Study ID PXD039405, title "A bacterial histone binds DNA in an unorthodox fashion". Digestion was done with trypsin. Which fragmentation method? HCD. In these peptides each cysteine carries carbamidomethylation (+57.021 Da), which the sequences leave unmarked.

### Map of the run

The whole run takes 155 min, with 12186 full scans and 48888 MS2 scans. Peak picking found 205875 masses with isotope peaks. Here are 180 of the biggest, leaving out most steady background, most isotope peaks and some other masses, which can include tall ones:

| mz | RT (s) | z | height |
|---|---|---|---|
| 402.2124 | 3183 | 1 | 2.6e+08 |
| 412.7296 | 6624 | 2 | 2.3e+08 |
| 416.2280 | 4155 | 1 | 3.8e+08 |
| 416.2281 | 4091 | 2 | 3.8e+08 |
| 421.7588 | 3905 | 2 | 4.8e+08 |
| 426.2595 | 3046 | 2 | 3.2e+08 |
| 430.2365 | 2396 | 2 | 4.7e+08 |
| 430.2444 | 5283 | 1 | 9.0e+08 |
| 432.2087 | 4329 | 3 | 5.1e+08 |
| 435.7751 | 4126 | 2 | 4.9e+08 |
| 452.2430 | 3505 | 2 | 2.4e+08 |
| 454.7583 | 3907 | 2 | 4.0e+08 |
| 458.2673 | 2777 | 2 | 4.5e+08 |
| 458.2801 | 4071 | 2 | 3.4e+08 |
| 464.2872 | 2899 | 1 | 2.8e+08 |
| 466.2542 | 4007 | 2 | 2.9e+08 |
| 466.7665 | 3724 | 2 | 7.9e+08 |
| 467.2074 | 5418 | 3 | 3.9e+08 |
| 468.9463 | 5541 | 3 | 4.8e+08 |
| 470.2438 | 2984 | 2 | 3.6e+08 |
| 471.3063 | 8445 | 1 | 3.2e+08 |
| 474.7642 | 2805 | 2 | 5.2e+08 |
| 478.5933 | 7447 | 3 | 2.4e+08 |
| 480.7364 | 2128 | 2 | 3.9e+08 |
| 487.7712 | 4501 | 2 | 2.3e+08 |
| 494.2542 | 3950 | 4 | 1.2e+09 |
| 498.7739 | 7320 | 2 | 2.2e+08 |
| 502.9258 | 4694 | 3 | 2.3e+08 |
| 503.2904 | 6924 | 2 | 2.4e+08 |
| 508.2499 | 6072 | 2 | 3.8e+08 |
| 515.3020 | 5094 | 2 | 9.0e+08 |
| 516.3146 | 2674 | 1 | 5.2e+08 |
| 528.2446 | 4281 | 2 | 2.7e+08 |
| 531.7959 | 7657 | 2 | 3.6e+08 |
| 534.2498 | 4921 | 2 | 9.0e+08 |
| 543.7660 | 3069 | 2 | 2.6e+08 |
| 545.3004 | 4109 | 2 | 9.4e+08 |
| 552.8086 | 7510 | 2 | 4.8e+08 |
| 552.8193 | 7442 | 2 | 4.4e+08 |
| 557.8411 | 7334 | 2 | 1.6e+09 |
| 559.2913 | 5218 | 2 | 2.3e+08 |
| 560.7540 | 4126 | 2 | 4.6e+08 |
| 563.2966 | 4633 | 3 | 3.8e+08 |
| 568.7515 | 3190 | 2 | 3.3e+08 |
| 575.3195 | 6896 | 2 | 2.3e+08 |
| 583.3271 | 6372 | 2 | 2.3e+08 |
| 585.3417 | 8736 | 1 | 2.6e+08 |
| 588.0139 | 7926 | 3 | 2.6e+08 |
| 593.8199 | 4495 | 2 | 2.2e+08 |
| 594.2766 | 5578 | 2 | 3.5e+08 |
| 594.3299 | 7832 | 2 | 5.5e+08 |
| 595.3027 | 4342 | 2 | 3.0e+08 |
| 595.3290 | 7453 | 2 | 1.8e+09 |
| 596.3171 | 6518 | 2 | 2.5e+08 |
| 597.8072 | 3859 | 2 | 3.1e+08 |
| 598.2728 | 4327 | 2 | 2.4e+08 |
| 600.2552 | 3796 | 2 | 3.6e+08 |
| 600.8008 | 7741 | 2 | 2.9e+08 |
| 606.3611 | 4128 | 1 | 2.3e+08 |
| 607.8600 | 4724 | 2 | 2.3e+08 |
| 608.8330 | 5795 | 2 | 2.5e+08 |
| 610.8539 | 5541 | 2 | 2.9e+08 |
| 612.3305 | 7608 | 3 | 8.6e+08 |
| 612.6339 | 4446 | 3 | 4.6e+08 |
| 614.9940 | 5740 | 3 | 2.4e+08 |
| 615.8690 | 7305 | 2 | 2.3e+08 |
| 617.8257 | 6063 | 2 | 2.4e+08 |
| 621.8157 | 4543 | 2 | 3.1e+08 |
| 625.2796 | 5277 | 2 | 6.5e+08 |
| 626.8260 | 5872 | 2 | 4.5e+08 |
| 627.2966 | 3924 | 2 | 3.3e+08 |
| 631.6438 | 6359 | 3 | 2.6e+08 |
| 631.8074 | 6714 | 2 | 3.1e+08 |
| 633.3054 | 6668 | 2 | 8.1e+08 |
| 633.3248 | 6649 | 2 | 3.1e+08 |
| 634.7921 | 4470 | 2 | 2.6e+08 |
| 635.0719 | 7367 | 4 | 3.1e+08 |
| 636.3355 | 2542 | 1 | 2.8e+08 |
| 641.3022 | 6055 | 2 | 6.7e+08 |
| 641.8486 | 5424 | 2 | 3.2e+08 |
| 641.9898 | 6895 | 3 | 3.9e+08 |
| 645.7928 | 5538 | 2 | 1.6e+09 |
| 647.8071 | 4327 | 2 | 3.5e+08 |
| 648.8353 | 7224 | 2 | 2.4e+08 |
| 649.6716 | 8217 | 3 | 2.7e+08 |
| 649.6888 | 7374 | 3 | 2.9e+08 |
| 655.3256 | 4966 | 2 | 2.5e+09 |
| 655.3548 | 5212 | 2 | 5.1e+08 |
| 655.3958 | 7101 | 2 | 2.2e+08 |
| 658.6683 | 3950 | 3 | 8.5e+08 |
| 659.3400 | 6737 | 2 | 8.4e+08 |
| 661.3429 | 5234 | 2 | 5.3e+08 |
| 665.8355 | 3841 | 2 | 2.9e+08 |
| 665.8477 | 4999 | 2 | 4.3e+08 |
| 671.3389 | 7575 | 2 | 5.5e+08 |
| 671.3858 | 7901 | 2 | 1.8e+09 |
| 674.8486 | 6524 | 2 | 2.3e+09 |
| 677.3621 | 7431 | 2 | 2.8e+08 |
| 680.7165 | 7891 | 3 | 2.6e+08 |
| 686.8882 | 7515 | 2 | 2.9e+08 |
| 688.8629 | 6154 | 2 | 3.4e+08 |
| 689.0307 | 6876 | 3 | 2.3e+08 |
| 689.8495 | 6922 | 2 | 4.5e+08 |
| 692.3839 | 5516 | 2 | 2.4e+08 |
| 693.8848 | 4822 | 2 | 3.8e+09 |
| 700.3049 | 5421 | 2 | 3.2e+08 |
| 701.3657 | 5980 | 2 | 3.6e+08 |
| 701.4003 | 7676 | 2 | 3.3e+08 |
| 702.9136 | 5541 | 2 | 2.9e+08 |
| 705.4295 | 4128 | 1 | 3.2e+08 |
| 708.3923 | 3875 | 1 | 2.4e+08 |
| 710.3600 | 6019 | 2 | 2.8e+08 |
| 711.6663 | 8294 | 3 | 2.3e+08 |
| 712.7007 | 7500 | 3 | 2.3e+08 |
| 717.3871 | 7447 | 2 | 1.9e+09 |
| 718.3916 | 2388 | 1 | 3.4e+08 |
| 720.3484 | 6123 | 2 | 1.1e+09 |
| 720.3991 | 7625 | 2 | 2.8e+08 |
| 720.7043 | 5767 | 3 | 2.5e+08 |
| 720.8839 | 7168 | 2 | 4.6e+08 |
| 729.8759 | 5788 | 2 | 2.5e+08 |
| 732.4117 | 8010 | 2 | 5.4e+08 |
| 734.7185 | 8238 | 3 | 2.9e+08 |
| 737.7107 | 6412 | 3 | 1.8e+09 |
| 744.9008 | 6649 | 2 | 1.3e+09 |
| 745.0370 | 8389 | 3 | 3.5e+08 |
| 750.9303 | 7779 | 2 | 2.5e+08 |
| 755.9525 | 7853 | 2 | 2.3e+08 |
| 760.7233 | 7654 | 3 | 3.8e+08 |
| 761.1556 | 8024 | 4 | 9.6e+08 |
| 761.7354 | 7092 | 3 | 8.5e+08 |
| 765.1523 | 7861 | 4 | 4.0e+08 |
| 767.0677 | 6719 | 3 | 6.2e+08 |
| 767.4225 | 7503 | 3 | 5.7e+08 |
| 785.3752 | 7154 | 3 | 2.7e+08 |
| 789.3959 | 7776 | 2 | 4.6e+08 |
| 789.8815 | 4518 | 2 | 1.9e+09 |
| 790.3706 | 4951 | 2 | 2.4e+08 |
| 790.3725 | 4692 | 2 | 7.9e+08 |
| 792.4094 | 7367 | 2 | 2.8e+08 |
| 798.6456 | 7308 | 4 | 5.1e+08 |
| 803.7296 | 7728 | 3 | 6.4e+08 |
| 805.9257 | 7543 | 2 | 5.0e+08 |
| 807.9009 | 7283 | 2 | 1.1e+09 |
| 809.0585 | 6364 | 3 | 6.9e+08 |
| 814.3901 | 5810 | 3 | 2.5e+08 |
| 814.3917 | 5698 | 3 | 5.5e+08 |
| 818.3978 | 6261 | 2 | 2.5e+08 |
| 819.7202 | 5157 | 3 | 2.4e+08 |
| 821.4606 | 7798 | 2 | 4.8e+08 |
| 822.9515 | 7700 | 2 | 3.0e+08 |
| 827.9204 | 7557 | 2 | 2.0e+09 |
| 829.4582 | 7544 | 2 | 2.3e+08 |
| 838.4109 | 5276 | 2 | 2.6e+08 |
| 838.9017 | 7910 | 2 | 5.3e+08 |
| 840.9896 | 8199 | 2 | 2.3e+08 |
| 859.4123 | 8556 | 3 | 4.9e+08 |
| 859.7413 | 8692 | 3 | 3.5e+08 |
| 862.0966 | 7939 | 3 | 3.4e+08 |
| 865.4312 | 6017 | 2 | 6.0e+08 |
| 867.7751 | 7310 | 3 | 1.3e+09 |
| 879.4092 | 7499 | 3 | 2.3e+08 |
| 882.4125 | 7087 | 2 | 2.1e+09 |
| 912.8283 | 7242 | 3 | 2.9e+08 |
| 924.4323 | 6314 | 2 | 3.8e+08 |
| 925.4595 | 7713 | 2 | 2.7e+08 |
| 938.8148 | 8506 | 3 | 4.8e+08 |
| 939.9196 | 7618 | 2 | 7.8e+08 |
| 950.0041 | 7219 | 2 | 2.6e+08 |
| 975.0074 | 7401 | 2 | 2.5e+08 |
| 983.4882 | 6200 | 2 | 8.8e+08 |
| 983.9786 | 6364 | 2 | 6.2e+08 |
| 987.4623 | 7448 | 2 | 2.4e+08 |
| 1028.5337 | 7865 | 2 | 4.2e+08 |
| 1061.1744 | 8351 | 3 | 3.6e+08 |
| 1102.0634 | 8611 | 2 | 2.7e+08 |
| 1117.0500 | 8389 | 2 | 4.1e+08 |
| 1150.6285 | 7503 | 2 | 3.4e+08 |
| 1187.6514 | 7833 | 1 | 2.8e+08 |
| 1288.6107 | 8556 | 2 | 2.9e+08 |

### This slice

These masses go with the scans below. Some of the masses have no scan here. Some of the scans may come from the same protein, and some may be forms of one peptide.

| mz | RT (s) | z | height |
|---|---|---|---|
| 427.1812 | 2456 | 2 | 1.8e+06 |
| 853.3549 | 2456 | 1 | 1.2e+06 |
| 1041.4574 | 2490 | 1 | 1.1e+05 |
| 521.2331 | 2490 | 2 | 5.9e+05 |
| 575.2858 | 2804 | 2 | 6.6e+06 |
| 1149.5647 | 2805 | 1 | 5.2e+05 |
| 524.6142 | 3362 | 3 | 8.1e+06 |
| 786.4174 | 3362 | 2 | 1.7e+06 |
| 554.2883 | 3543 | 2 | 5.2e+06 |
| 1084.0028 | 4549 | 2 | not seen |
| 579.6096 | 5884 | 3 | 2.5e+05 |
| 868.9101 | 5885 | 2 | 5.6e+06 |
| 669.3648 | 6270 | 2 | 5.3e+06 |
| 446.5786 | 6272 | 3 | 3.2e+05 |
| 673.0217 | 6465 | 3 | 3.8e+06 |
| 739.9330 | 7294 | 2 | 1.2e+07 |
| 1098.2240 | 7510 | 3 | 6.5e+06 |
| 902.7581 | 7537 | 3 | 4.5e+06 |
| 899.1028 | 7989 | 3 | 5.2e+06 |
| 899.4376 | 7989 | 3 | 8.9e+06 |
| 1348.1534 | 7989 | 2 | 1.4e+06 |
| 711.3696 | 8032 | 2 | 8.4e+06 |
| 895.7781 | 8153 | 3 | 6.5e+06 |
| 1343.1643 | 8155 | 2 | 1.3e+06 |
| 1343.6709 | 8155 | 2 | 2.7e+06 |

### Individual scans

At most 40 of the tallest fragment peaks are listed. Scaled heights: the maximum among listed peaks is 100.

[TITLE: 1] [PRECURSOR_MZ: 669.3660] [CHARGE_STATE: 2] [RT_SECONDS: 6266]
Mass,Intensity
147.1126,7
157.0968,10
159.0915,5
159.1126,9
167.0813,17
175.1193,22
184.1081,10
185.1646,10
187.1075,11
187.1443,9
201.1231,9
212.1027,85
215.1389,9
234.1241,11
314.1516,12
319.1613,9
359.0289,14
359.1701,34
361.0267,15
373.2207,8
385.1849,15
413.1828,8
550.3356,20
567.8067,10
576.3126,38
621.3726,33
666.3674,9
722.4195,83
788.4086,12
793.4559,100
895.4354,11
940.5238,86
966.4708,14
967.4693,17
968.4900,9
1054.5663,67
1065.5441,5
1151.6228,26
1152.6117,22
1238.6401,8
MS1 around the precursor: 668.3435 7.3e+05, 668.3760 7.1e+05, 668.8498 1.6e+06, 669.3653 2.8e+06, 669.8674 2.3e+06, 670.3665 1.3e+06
Peaks accounted for: {"175.1193": "y1 +R", "550.3356": "y4 +YVI", "621.3726": "y5 +A", "722.4195": "y6 +T", "793.4559": "y7 +A", "940.5238": "y8 +F", "1054.5663": "y9 +N", "1151.6228": "y10 +P", "576.3126": "y10^2+", "1238.6401": "y11 +S", "187.1075": "b2 +VS", "567.8067": "y10-NH3^2+", "159.1126": "a2", "184.1081": "PN-CO internal", "212.1027": "PN internal", "359.1701": "PNF internal"}
Best hit: VSPNFATAYVIR (99%)
From: Putative signal peptide protein containing LysM motif (Bd2473, Q6MKC8)

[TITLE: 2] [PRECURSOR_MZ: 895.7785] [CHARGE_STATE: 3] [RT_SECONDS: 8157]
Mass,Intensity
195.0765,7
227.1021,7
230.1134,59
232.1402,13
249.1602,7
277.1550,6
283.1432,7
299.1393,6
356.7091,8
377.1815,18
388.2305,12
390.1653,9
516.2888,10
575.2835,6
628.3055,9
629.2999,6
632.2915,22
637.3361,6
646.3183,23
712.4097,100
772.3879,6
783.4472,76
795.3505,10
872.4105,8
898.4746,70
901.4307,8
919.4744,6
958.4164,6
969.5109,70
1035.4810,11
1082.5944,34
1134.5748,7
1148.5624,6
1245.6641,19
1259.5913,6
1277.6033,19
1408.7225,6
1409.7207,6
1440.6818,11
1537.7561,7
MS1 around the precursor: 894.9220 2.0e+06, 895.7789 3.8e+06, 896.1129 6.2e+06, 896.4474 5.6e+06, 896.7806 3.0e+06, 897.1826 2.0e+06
Peaks accounted for: {"232.1402": "y2 +GR", "388.2305": "y4 +GV", "516.2888": "y5 +Q", "712.4097": "y7 +PV", "356.7091": "y7^2+", "783.4472": "y8 +A", "898.4746": "y9 +D", "969.5109": "y10 +A", "1082.5944": "y11 +L", "1245.6641": "y12 +Y", "1408.7225": "y13 +Y", "1537.7561": "y14 +E", "230.1134": "b2 +TQ", "377.1815": "b3 +F", "575.2835": "b5 +PT", "646.3183": "b6 +A", "872.4105": "b8 +PE", "1035.4810": "b9 +Y", "1148.5624": "b10 +L", "1277.6033": "b11 +E", "628.3055": "b6-H2O", "1259.5913": "b11-H2O", "227.1021": "PE internal", "249.1602": "YL-CO internal", "277.1550": "YL internal", "390.1653": "PEY internal", "632.2915": "PEYLE internal", "795.3505": "PEYLEY internal", "1409.7207": "y13 isotope"}
Best hit: TQFPTAPEYLEYYLADAPVQGVGR (99%)
From: Putative signal peptide protein containing LysM motif (Bd2473, Q6MKC8)

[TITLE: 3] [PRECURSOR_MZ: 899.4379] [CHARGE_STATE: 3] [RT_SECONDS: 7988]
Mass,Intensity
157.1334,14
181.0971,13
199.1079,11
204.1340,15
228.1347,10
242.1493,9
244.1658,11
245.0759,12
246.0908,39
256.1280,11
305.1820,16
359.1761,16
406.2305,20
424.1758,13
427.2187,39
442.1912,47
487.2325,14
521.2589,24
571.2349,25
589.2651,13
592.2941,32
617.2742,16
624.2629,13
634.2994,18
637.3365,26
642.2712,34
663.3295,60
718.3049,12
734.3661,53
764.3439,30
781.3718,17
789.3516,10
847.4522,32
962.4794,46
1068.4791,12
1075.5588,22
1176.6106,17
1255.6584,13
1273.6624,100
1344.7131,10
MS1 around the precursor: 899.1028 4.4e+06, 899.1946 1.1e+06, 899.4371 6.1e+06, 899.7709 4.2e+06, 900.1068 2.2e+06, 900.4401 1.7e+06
Peaks accounted for: {"204.1340": "y2 +GK", "305.1820": "y3 +T", "406.2305": "y4 +T", "521.2589": "y5 +D", "592.2941": "y6 +A", "663.3295": "y7 +A", "734.3661": "y8 +A", "847.4522": "y9 +L", "962.4794": "y10 +D", "1075.5588": "y11 +L", "1176.6106": "y12 +T", "1273.6624": "y13 +P", "637.3365": "y13^2+", "1344.7131": "y14 +A", "246.0908": "b2 +MN", "359.1761": "b3 +I", "487.2325": "b4 +Q", "634.2994": "b5 +F", "781.3718": "b6 +F", "1255.6584": "y13-H2O", "617.2742": "b5-NH3", "764.3439": "b6-NH3", "181.0971": "PT-H2O internal", "199.1079": "PT internal", "228.1347": "NI internal", "242.1493": "IQ internal", "245.0759": "DE internal", "256.1280": "PGT internal", "427.2187": "PTLD internal", "442.1912": "PGTAD internal", "571.2349": "PGTADE internal"}
Best hit: MNIQFFPGTADEAPTLDLAAADTTGK via the M+1 peak (99%)
From: Putative signal peptide protein containing LysM motif (Bd2473, Q6MKC8)

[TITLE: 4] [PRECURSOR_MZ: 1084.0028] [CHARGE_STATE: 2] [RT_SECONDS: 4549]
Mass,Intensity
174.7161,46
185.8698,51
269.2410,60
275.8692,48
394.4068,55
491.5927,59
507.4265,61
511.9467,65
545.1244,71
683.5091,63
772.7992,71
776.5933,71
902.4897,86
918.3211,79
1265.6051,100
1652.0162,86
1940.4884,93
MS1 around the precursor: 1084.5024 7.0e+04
Peaks accounted for: nothing assigned
Best hit: unidentified

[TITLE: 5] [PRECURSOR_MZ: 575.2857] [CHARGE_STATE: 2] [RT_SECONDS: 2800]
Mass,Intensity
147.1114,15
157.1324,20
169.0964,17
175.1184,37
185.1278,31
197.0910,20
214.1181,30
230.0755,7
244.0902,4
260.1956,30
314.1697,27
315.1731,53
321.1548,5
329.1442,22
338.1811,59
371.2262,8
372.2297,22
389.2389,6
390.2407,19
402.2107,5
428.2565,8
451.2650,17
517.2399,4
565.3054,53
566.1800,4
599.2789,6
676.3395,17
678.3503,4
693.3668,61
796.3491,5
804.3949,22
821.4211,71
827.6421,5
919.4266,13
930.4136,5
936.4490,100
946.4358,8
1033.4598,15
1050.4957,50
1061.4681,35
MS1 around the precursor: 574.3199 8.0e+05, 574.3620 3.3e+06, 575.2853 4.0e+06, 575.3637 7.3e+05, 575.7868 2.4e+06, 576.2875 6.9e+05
Peaks accounted for: {"175.1184": "y1 +R", "338.1811": "y2 +Y", "451.2650": "y3 +I", "565.3054": "y4 +N", "693.3668": "y5 +Q", "821.4211": "y6 +Q", "936.4490": "y7 +D", "1050.4957": "y8 +N", "214.1181": "b2 +VN", "329.1442": "b3 +D", "321.1548": "y2-NH3", "676.3395": "y5-NH3", "804.3949": "y6-NH3", "919.4266": "y7-NH3", "1033.4598": "y8-NH3", "517.2399": "y8-NH3^2+", "197.0910": "b2-NH3", "230.0755": "ND internal", "244.0902": "DQ internal"}
Best hit: VNDQQNIYR (99%)
From: Putative signal peptide protein containing LysM motif (Bd2473, Q6MKC8)

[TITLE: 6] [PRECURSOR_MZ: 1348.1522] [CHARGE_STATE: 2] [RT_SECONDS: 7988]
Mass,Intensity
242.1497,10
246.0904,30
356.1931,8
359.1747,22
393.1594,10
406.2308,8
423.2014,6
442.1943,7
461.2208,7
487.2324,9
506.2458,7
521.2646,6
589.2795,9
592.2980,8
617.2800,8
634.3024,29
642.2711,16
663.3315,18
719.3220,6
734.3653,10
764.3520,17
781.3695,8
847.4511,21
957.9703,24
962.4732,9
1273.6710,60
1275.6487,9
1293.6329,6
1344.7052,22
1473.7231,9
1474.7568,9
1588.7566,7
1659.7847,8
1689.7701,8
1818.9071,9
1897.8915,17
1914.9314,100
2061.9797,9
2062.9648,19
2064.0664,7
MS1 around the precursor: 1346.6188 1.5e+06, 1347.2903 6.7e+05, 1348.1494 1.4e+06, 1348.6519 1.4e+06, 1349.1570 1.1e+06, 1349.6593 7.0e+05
Peaks accounted for: {"406.2308": "y4", "521.2646": "y5 +D", "592.2980": "y6 +A", "663.3315": "y7 +A", "734.3653": "y8 +A", "847.4511": "y9 +L", "962.4732": "y10 +D", "1273.6710": "y13 +PTL", "1344.7052": "y14 +A", "1473.7231": "y15 +E", "1588.7566": "y16 +D", "1659.7847": "y17 +A", "1914.9314": "y20 +PGT", "957.9703": "y20^2+", "2061.9797": "y21 +F", "246.0904": "b2 +MN", "359.1747": "b3 +I", "487.2324": "b4 +Q", "634.3024": "b5 +F", "781.3695": "b6 +F", "1897.8915": "y20-NH3", "617.2800": "b5-NH3", "764.3520": "b6-NH3", "242.1497": "IQ internal", "356.1931": "NIQ internal", "423.2014": "QFF internal", "442.1943": "PGTAD internal"}
Best hit: MNIQFFPGTADEAPTLDLAAADTTGK (99%)
From: Putative signal peptide protein containing LysM motif (Bd2473, Q6MKC8)

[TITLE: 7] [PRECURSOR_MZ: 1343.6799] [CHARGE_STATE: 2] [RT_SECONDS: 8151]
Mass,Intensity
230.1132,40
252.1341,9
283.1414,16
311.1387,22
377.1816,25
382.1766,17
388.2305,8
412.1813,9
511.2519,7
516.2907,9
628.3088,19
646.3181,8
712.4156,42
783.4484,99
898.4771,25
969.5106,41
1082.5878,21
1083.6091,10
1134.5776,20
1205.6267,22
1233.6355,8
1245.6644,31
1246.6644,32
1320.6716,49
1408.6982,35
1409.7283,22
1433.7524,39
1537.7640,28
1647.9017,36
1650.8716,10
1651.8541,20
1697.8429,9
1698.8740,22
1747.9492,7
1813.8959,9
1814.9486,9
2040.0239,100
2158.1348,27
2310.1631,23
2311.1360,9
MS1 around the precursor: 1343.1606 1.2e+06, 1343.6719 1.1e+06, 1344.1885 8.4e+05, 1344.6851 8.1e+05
Peaks accounted for: {"388.2305": "y4", "516.2907": "y5 +Q", "712.4156": "y7 +PV", "783.4484": "y8 +A", "898.4771": "y9 +D", "969.5106": "y10 +A", "1082.5878": "y11 +L", "1245.6644": "y12 +Y", "1408.6982": "y13 +Y", "1537.7640": "y14 +E", "1650.8716": "y15 +L", "1813.8959": "y16 +Y", "2040.0239": "y18 +PE", "230.1132": "b2 +TQ", "377.1816": "b3 +F", "646.3181": "b6 +PTA", "628.3088": "b6-H2O", "511.2519": "YYLA internal", "1246.6644": "y12 isotope"}
Best hit: TQFPTAPEYLEYYLADAPVQGVGR via the M+1 peak (90%)
From: Putative signal peptide protein containing LysM motif (Bd2473, Q6MKC8)

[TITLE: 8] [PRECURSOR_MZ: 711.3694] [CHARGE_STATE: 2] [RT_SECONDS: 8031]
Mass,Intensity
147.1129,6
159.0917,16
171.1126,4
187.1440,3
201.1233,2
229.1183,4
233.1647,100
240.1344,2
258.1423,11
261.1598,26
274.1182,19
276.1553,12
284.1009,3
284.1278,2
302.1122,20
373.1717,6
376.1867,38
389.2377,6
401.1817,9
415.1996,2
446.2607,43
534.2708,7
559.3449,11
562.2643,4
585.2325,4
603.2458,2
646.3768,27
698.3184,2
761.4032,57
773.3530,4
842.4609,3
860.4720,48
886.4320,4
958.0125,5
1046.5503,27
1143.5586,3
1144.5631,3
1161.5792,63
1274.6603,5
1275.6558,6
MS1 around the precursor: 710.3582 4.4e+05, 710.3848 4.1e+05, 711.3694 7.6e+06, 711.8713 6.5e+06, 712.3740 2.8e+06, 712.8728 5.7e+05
Peaks accounted for: {"147.1129": "y1 +K", "276.1553": "y2 +E", "389.2377": "y3 +L", "446.2607": "y4 +G", "559.3449": "y5 +I", "646.3768": "y6 +S", "761.4032": "y7 +D", "860.4720": "y8 +V", "1046.5503": "y9 +W", "1161.5792": "y10 +D", "1274.6603": "y11 +L", "261.1598": "b2 +FL", "376.1867": "b3 +D", "562.2643": "b4 +W", "258.1423": "y2-H2O", "842.4609": "y8-H2O", "1143.5586": "y10-H2O", "233.1647": "a2", "534.2708": "a4", "171.1126": "IG internal", "201.1233": "SI internal", "229.1183": "LD internal", "274.1182": "DW-CO internal", "302.1122": "DW internal", "373.1717": "DSIG internal", "401.1817": "DWV internal", "415.1996": "LDW internal", "159.0917": "W immonium", "1144.5631": "y10-H2O isotope", "1275.6558": "y11 isotope"}
Best hit: FLDWVDSIGLEK (99%)
From: Membrane protein containing HD superfamily hydrolase domain (Bd1486, Q6MMY4)

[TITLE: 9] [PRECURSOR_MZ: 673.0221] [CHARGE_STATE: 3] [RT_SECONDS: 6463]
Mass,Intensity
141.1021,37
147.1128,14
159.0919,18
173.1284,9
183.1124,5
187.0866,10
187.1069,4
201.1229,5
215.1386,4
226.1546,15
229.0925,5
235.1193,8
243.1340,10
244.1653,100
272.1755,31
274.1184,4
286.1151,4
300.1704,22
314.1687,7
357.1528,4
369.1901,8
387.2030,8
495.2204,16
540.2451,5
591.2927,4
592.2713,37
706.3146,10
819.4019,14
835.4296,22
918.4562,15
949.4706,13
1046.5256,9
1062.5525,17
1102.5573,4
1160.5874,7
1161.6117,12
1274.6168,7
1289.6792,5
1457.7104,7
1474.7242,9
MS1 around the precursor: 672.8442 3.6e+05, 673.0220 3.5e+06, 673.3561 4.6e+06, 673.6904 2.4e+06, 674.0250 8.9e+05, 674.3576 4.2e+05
Peaks accounted for: {"147.1128": "y1 +K", "244.1653": "y2 +P", "835.4296": "y7", "949.4706": "y8 +N", "1062.5525": "y9 +L", "1161.6117": "y10 +V", "1289.6792": "y12 +GA", "300.1704": "b2 +IW", "387.2030": "b3 +S", "226.1546": "y2-H2O", "369.1901": "b3-H2O", "272.1755": "a2", "173.1284": "SL-CO internal", "183.1124": "SL-H2O internal", "201.1229": "SL internal", "215.1386": "EI-CO internal", "229.0925": "NN internal", "235.1193": "PH internal", "243.1340": "EI internal", "274.1184": "WS internal", "286.1151": "NNG internal", "357.1528": "NNGA internal", "495.2204": "HEID internal", "592.2713": "PHEID internal", "159.0919": "W immonium"}
Best hit: IWSLNNGAVLNPHEIDPK (99%)
From: Putative signal peptide protein containing LysM motif (Bd2473, Q6MKC8)

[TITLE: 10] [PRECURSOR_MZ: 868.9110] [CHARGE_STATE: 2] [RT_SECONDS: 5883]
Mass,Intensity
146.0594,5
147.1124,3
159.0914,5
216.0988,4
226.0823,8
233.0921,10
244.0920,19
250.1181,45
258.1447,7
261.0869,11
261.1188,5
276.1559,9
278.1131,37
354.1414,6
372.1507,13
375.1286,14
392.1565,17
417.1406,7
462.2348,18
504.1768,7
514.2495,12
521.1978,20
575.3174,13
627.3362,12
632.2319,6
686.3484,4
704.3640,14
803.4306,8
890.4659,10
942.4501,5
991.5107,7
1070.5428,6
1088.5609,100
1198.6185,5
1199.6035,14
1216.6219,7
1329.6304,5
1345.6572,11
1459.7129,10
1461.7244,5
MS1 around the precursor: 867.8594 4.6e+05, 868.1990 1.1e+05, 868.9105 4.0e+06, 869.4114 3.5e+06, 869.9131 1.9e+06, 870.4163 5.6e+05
Peaks accounted for: {"147.1124": "y1 +K", "276.1559": "y2 +E", "462.2348": "y3 +W", "575.3174": "y4 +L", "704.3640": "y5 +E", "803.4306": "y6 +V", "890.4659": "y7 +S", "991.5107": "y8 +T", "1088.5609": "y9 +P", "1216.6219": "y10 +Q", "1345.6572": "y11 +E", "1459.7129": "y12 +N", "278.1131": "b2 +NY", "392.1565": "b3 +N", "521.1978": "b4 +E", "258.1447": "y2-H2O", "686.3484": "y5-H2O", "1070.5428": "y9-H2O", "1198.6185": "y10-H2O", "1199.6035": "y10-NH3", "261.0869": "b2-NH3", "375.1286": "b3-NH3", "504.1768": "b4-NH3", "632.2319": "b5-NH3", "250.1181": "a2", "216.0988": "NE-CO internal", "226.0823": "NE-H2O internal", "244.0920": "NE internal", "354.1414": "NEQ-H2O internal", "372.1507": "NEQ internal", "514.2495": "PTSVE internal", "627.3362": "PTSVEL internal", "159.0914": "W immonium"}
Best hit: NYNEQPTSVELWEK (99%)
From: Putative signal peptide protein containing LysM motif (Bd2473, Q6MKC8)

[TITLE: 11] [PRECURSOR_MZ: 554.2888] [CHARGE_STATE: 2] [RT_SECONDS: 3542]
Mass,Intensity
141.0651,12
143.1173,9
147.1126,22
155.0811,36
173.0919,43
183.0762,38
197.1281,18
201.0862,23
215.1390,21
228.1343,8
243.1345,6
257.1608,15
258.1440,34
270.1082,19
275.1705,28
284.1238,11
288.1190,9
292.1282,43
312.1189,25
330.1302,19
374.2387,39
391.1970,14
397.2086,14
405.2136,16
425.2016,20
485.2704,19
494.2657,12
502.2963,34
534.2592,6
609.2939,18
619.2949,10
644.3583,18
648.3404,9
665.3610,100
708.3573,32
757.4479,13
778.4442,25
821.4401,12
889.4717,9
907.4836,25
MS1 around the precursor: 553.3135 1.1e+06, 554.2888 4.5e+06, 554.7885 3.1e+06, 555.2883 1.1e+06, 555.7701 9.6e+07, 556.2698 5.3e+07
Peaks accounted for: {"147.1126": "y1 +K", "275.1705": "y2 +Q", "374.2387": "y3 +V", "502.2963": "y4 +Q", "665.3610": "y5 +Y", "778.4442": "y6 +I", "907.4836": "y7 +E", "201.0862": "b2 +EA", "330.1302": "b3 +E", "257.1608": "y2-H2O", "258.1440": "y2-NH3", "485.2704": "y4-NH3", "889.4717": "y7-H2O", "183.0762": "b2-H2O", "312.1189": "b3-H2O", "425.2016": "b4-H2O", "173.0919": "a2", "215.1390": "EI-CO internal", "228.1343": "QV internal", "243.1345": "EI internal", "292.1282": "YQ internal", "391.1970": "YQV internal", "405.2136": "IYQ internal"}
Best hit: EAEIYQVQK (99%)
From: Putative signal peptide protein containing LysM motif (Bd2473, Q6MKC8)
Likely co-fragmented peptide: GTEIVDTM[Oxidation]VK [z=2] - b3 288.1190, y4 494.2657, y5 609.2939, y6 708.3573, y7 821.4401

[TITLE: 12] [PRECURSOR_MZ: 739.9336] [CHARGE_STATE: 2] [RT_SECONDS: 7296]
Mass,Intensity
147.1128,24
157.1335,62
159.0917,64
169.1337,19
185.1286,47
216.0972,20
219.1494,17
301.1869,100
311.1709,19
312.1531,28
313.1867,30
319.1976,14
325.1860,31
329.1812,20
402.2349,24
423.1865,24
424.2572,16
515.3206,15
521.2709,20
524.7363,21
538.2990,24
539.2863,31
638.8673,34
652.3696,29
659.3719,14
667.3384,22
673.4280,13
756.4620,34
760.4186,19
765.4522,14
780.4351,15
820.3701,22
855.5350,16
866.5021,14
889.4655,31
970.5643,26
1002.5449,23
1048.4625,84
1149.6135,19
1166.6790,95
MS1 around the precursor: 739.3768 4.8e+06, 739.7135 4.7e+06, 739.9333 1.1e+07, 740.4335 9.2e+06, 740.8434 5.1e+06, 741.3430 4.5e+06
Peaks accounted for: {"147.1128": "y1 +K", "301.1869": "y3 +PG", "402.2349": "y4 +T", "515.3206": "y5 +L", "756.4620": "y8 +GAI", "855.5350": "y9 +V", "970.5643": "y10 +D", "1166.6790": "y12 +PV", "185.1286": "b2 +AI", "313.1867": "b3 +Q", "638.8673": "y13-H2O^2+", "157.1335": "a2", "312.1531": "PVD internal", "325.1860": "QPV internal", "539.2863": "PVDVGA internal"}
Best hit: AIQPVDVGAILTPGK (99%)
From: Putative signal peptide protein containing LysM motif (Bd2473, Q6MKC8)
Likely co-fragmented peptide: QSLFIETAIDNVK [z=2] - b2 216.0972, b3 329.1812, y6 659.3719, y7 760.4186, y8 889.4655, y9 1002.5449, y10 1149.6135

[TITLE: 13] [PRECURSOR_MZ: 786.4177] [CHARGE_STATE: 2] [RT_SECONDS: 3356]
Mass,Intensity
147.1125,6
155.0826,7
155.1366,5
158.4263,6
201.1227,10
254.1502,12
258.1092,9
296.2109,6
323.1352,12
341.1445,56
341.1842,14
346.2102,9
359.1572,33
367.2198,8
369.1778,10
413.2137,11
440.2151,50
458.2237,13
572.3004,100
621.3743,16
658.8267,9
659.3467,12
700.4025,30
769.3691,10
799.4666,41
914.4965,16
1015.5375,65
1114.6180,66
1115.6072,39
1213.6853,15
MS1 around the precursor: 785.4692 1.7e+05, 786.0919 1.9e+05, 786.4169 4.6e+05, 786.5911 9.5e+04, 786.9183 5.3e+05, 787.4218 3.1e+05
Peaks accounted for: {"147.1125": "y1 +K", "346.2102": "y4 +AGA", "572.3004": "y6 +PE", "700.4025": "y7 +K", "799.4666": "y8 +V", "914.4965": "y9 +D", "1015.5375": "y10 +T", "1114.6180": "y11 +V", "1213.6853": "y12 +V", "258.1092": "b3 +ADA", "359.1572": "b4 +T", "458.2237": "b5 +V", "201.1227": "y2-NH3", "341.1445": "b4-H2O", "440.2151": "b5-H2O"}
Best hit: ADATVVTDVKPEAGAK (99%)
From: Putative signal peptide protein containing LysM motif (Bd2473, Q6MKC8)

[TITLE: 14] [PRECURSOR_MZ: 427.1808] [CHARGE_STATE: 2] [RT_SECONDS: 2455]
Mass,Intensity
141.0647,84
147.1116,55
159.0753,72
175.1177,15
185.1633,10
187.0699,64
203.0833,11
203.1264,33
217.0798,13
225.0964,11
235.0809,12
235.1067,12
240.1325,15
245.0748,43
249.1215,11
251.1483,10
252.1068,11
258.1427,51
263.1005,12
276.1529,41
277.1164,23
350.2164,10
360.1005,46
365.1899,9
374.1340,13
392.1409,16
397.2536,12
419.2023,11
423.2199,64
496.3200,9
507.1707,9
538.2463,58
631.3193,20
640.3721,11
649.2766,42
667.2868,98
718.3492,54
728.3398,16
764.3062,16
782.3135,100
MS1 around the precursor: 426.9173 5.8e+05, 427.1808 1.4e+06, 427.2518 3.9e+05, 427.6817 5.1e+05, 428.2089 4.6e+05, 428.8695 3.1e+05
Peaks accounted for: {"147.1116": "y1 +K", "276.1529": "y2 +E", "423.2199": "y3 +F", "538.2463": "y4 +D", "667.2868": "y5 +E", "782.3135": "y6 +D", "187.0699": "b2 +AD", "258.1427": "y2-H2O", "649.2766": "y5-H2O", "764.3062": "y6-H2O", "159.0753": "a2", "217.0798": "DE-CO internal", "235.1067": "DF-CO internal", "245.0748": "DE internal", "249.1215": "FE-CO internal", "263.1005": "DF internal", "277.1164": "FE internal", "360.1005": "DED internal", "374.1340": "EDF-H2O internal", "392.1409": "EDF internal", "507.1707": "DEDF internal"}
Best hit: ADEDFEK (99%)
From: Putative signal peptide protein containing LysM motif (Bd2473, Q6MKC8)

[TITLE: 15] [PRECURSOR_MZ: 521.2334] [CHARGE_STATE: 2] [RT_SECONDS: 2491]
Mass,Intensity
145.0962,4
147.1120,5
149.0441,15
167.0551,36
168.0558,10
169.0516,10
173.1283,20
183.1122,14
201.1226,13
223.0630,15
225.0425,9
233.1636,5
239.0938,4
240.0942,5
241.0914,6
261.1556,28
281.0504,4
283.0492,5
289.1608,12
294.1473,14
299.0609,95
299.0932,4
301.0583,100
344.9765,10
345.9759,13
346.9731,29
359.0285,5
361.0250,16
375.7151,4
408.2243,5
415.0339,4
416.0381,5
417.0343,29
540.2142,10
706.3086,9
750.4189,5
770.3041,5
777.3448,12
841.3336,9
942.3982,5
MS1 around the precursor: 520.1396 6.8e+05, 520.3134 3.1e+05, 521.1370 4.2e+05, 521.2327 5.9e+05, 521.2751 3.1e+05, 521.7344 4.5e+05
Peaks accounted for: {"147.1120": "y1 +K", "294.1473": "y2 +M[Oxidation]", "540.2142": "y4 +MD", "770.3041": "y6 +TE", "841.3336": "y7 +A", "201.1226": "b2 +VT", "706.3086": "y6-CH4SO", "777.3448": "y7-CH4SO", "183.1122": "b2-H2O", "173.1283": "a2"}
Best hit: VTATEMDM[Oxidation]K (95%)
From: Putative signal peptide protein containing LysM motif (Bd2473, Q6MKC8)

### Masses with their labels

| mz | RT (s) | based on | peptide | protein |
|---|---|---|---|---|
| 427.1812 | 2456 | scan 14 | ADEDFEK | Putative signal peptide protein containing LysM motif (Q6MKC8) |
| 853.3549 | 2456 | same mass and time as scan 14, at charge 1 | ADEDFEK | Putative signal peptide protein containing LysM motif (Q6MKC8) |
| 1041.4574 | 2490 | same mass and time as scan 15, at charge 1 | VTATEMDM[Oxidation]K | Putative signal peptide protein containing LysM motif (Q6MKC8) |
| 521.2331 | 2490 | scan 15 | VTATEMDM[Oxidation]K | Putative signal peptide protein containing LysM motif (Q6MKC8) |
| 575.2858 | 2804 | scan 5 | VNDQQNIYR | Putative signal peptide protein containing LysM motif (Q6MKC8) |
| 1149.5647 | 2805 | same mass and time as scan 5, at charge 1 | VNDQQNIYR | Putative signal peptide protein containing LysM motif (Q6MKC8) |
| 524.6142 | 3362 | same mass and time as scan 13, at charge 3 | ADATVVTDVKPEAGAK | Putative signal peptide protein containing LysM motif (Q6MKC8) |
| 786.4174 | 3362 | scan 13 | ADATVVTDVKPEAGAK | Putative signal peptide protein containing LysM motif (Q6MKC8) |
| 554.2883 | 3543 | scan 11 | EAEIYQVQK | Putative signal peptide protein containing LysM motif (Q6MKC8) |
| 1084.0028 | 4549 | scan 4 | unknown | - |
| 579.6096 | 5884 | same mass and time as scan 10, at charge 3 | NYNEQPTSVELWEK | Putative signal peptide protein containing LysM motif (Q6MKC8) |
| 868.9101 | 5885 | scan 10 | NYNEQPTSVELWEK | Putative signal peptide protein containing LysM motif (Q6MKC8) |
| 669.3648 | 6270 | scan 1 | VSPNFATAYVIR | Putative signal peptide protein containing LysM motif (Q6MKC8) |
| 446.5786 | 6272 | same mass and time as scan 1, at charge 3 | VSPNFATAYVIR | Putative signal peptide protein containing LysM motif (Q6MKC8) |
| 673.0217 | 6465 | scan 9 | IWSLNNGAVLNPHEIDPK | Putative signal peptide protein containing LysM motif (Q6MKC8) |
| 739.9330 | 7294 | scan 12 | AIQPVDVGAILTPGK | Putative signal peptide protein containing LysM motif (Q6MKC8) |
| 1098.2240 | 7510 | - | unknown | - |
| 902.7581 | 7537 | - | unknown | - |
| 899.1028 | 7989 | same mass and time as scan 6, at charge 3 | MNIQFFPGTADEAPTLDLAAADTTGK | Putative signal peptide protein containing LysM motif (Q6MKC8) |
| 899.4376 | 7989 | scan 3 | MNIQFFPGTADEAPTLDLAAADTTGK via the M+1 peak | Putative signal peptide protein containing LysM motif (Q6MKC8) |
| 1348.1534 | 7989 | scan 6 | MNIQFFPGTADEAPTLDLAAADTTGK | Putative signal peptide protein containing LysM motif (Q6MKC8) |
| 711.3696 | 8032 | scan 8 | FLDWVDSIGLEK | Membrane protein containing HD superfamily hydrolase domain (Q6MMY4) |
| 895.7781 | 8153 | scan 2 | TQFPTAPEYLEYYLADAPVQGVGR | Putative signal peptide protein containing LysM motif (Q6MKC8) |
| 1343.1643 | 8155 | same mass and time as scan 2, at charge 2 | TQFPTAPEYLEYYLADAPVQGVGR | Putative signal peptide protein containing LysM motif (Q6MKC8) |
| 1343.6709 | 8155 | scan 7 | TQFPTAPEYLEYYLADAPVQGVGR via the M+1 peak | Putative signal peptide protein containing LysM motif (Q6MKC8) |

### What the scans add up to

- Scans 1, 2, 3, 5, 6, 7, 9, 10, 11, 12, 13, 14 and 15: 11 peptides of Putative signal peptide protein containing LysM motif (Bd2473, Q6MKC8). These scans cover residues 126-139, 145-153, 174-233, 278-310, 364-372, 378-392, 475-486 and 517-523 of its 549 residues.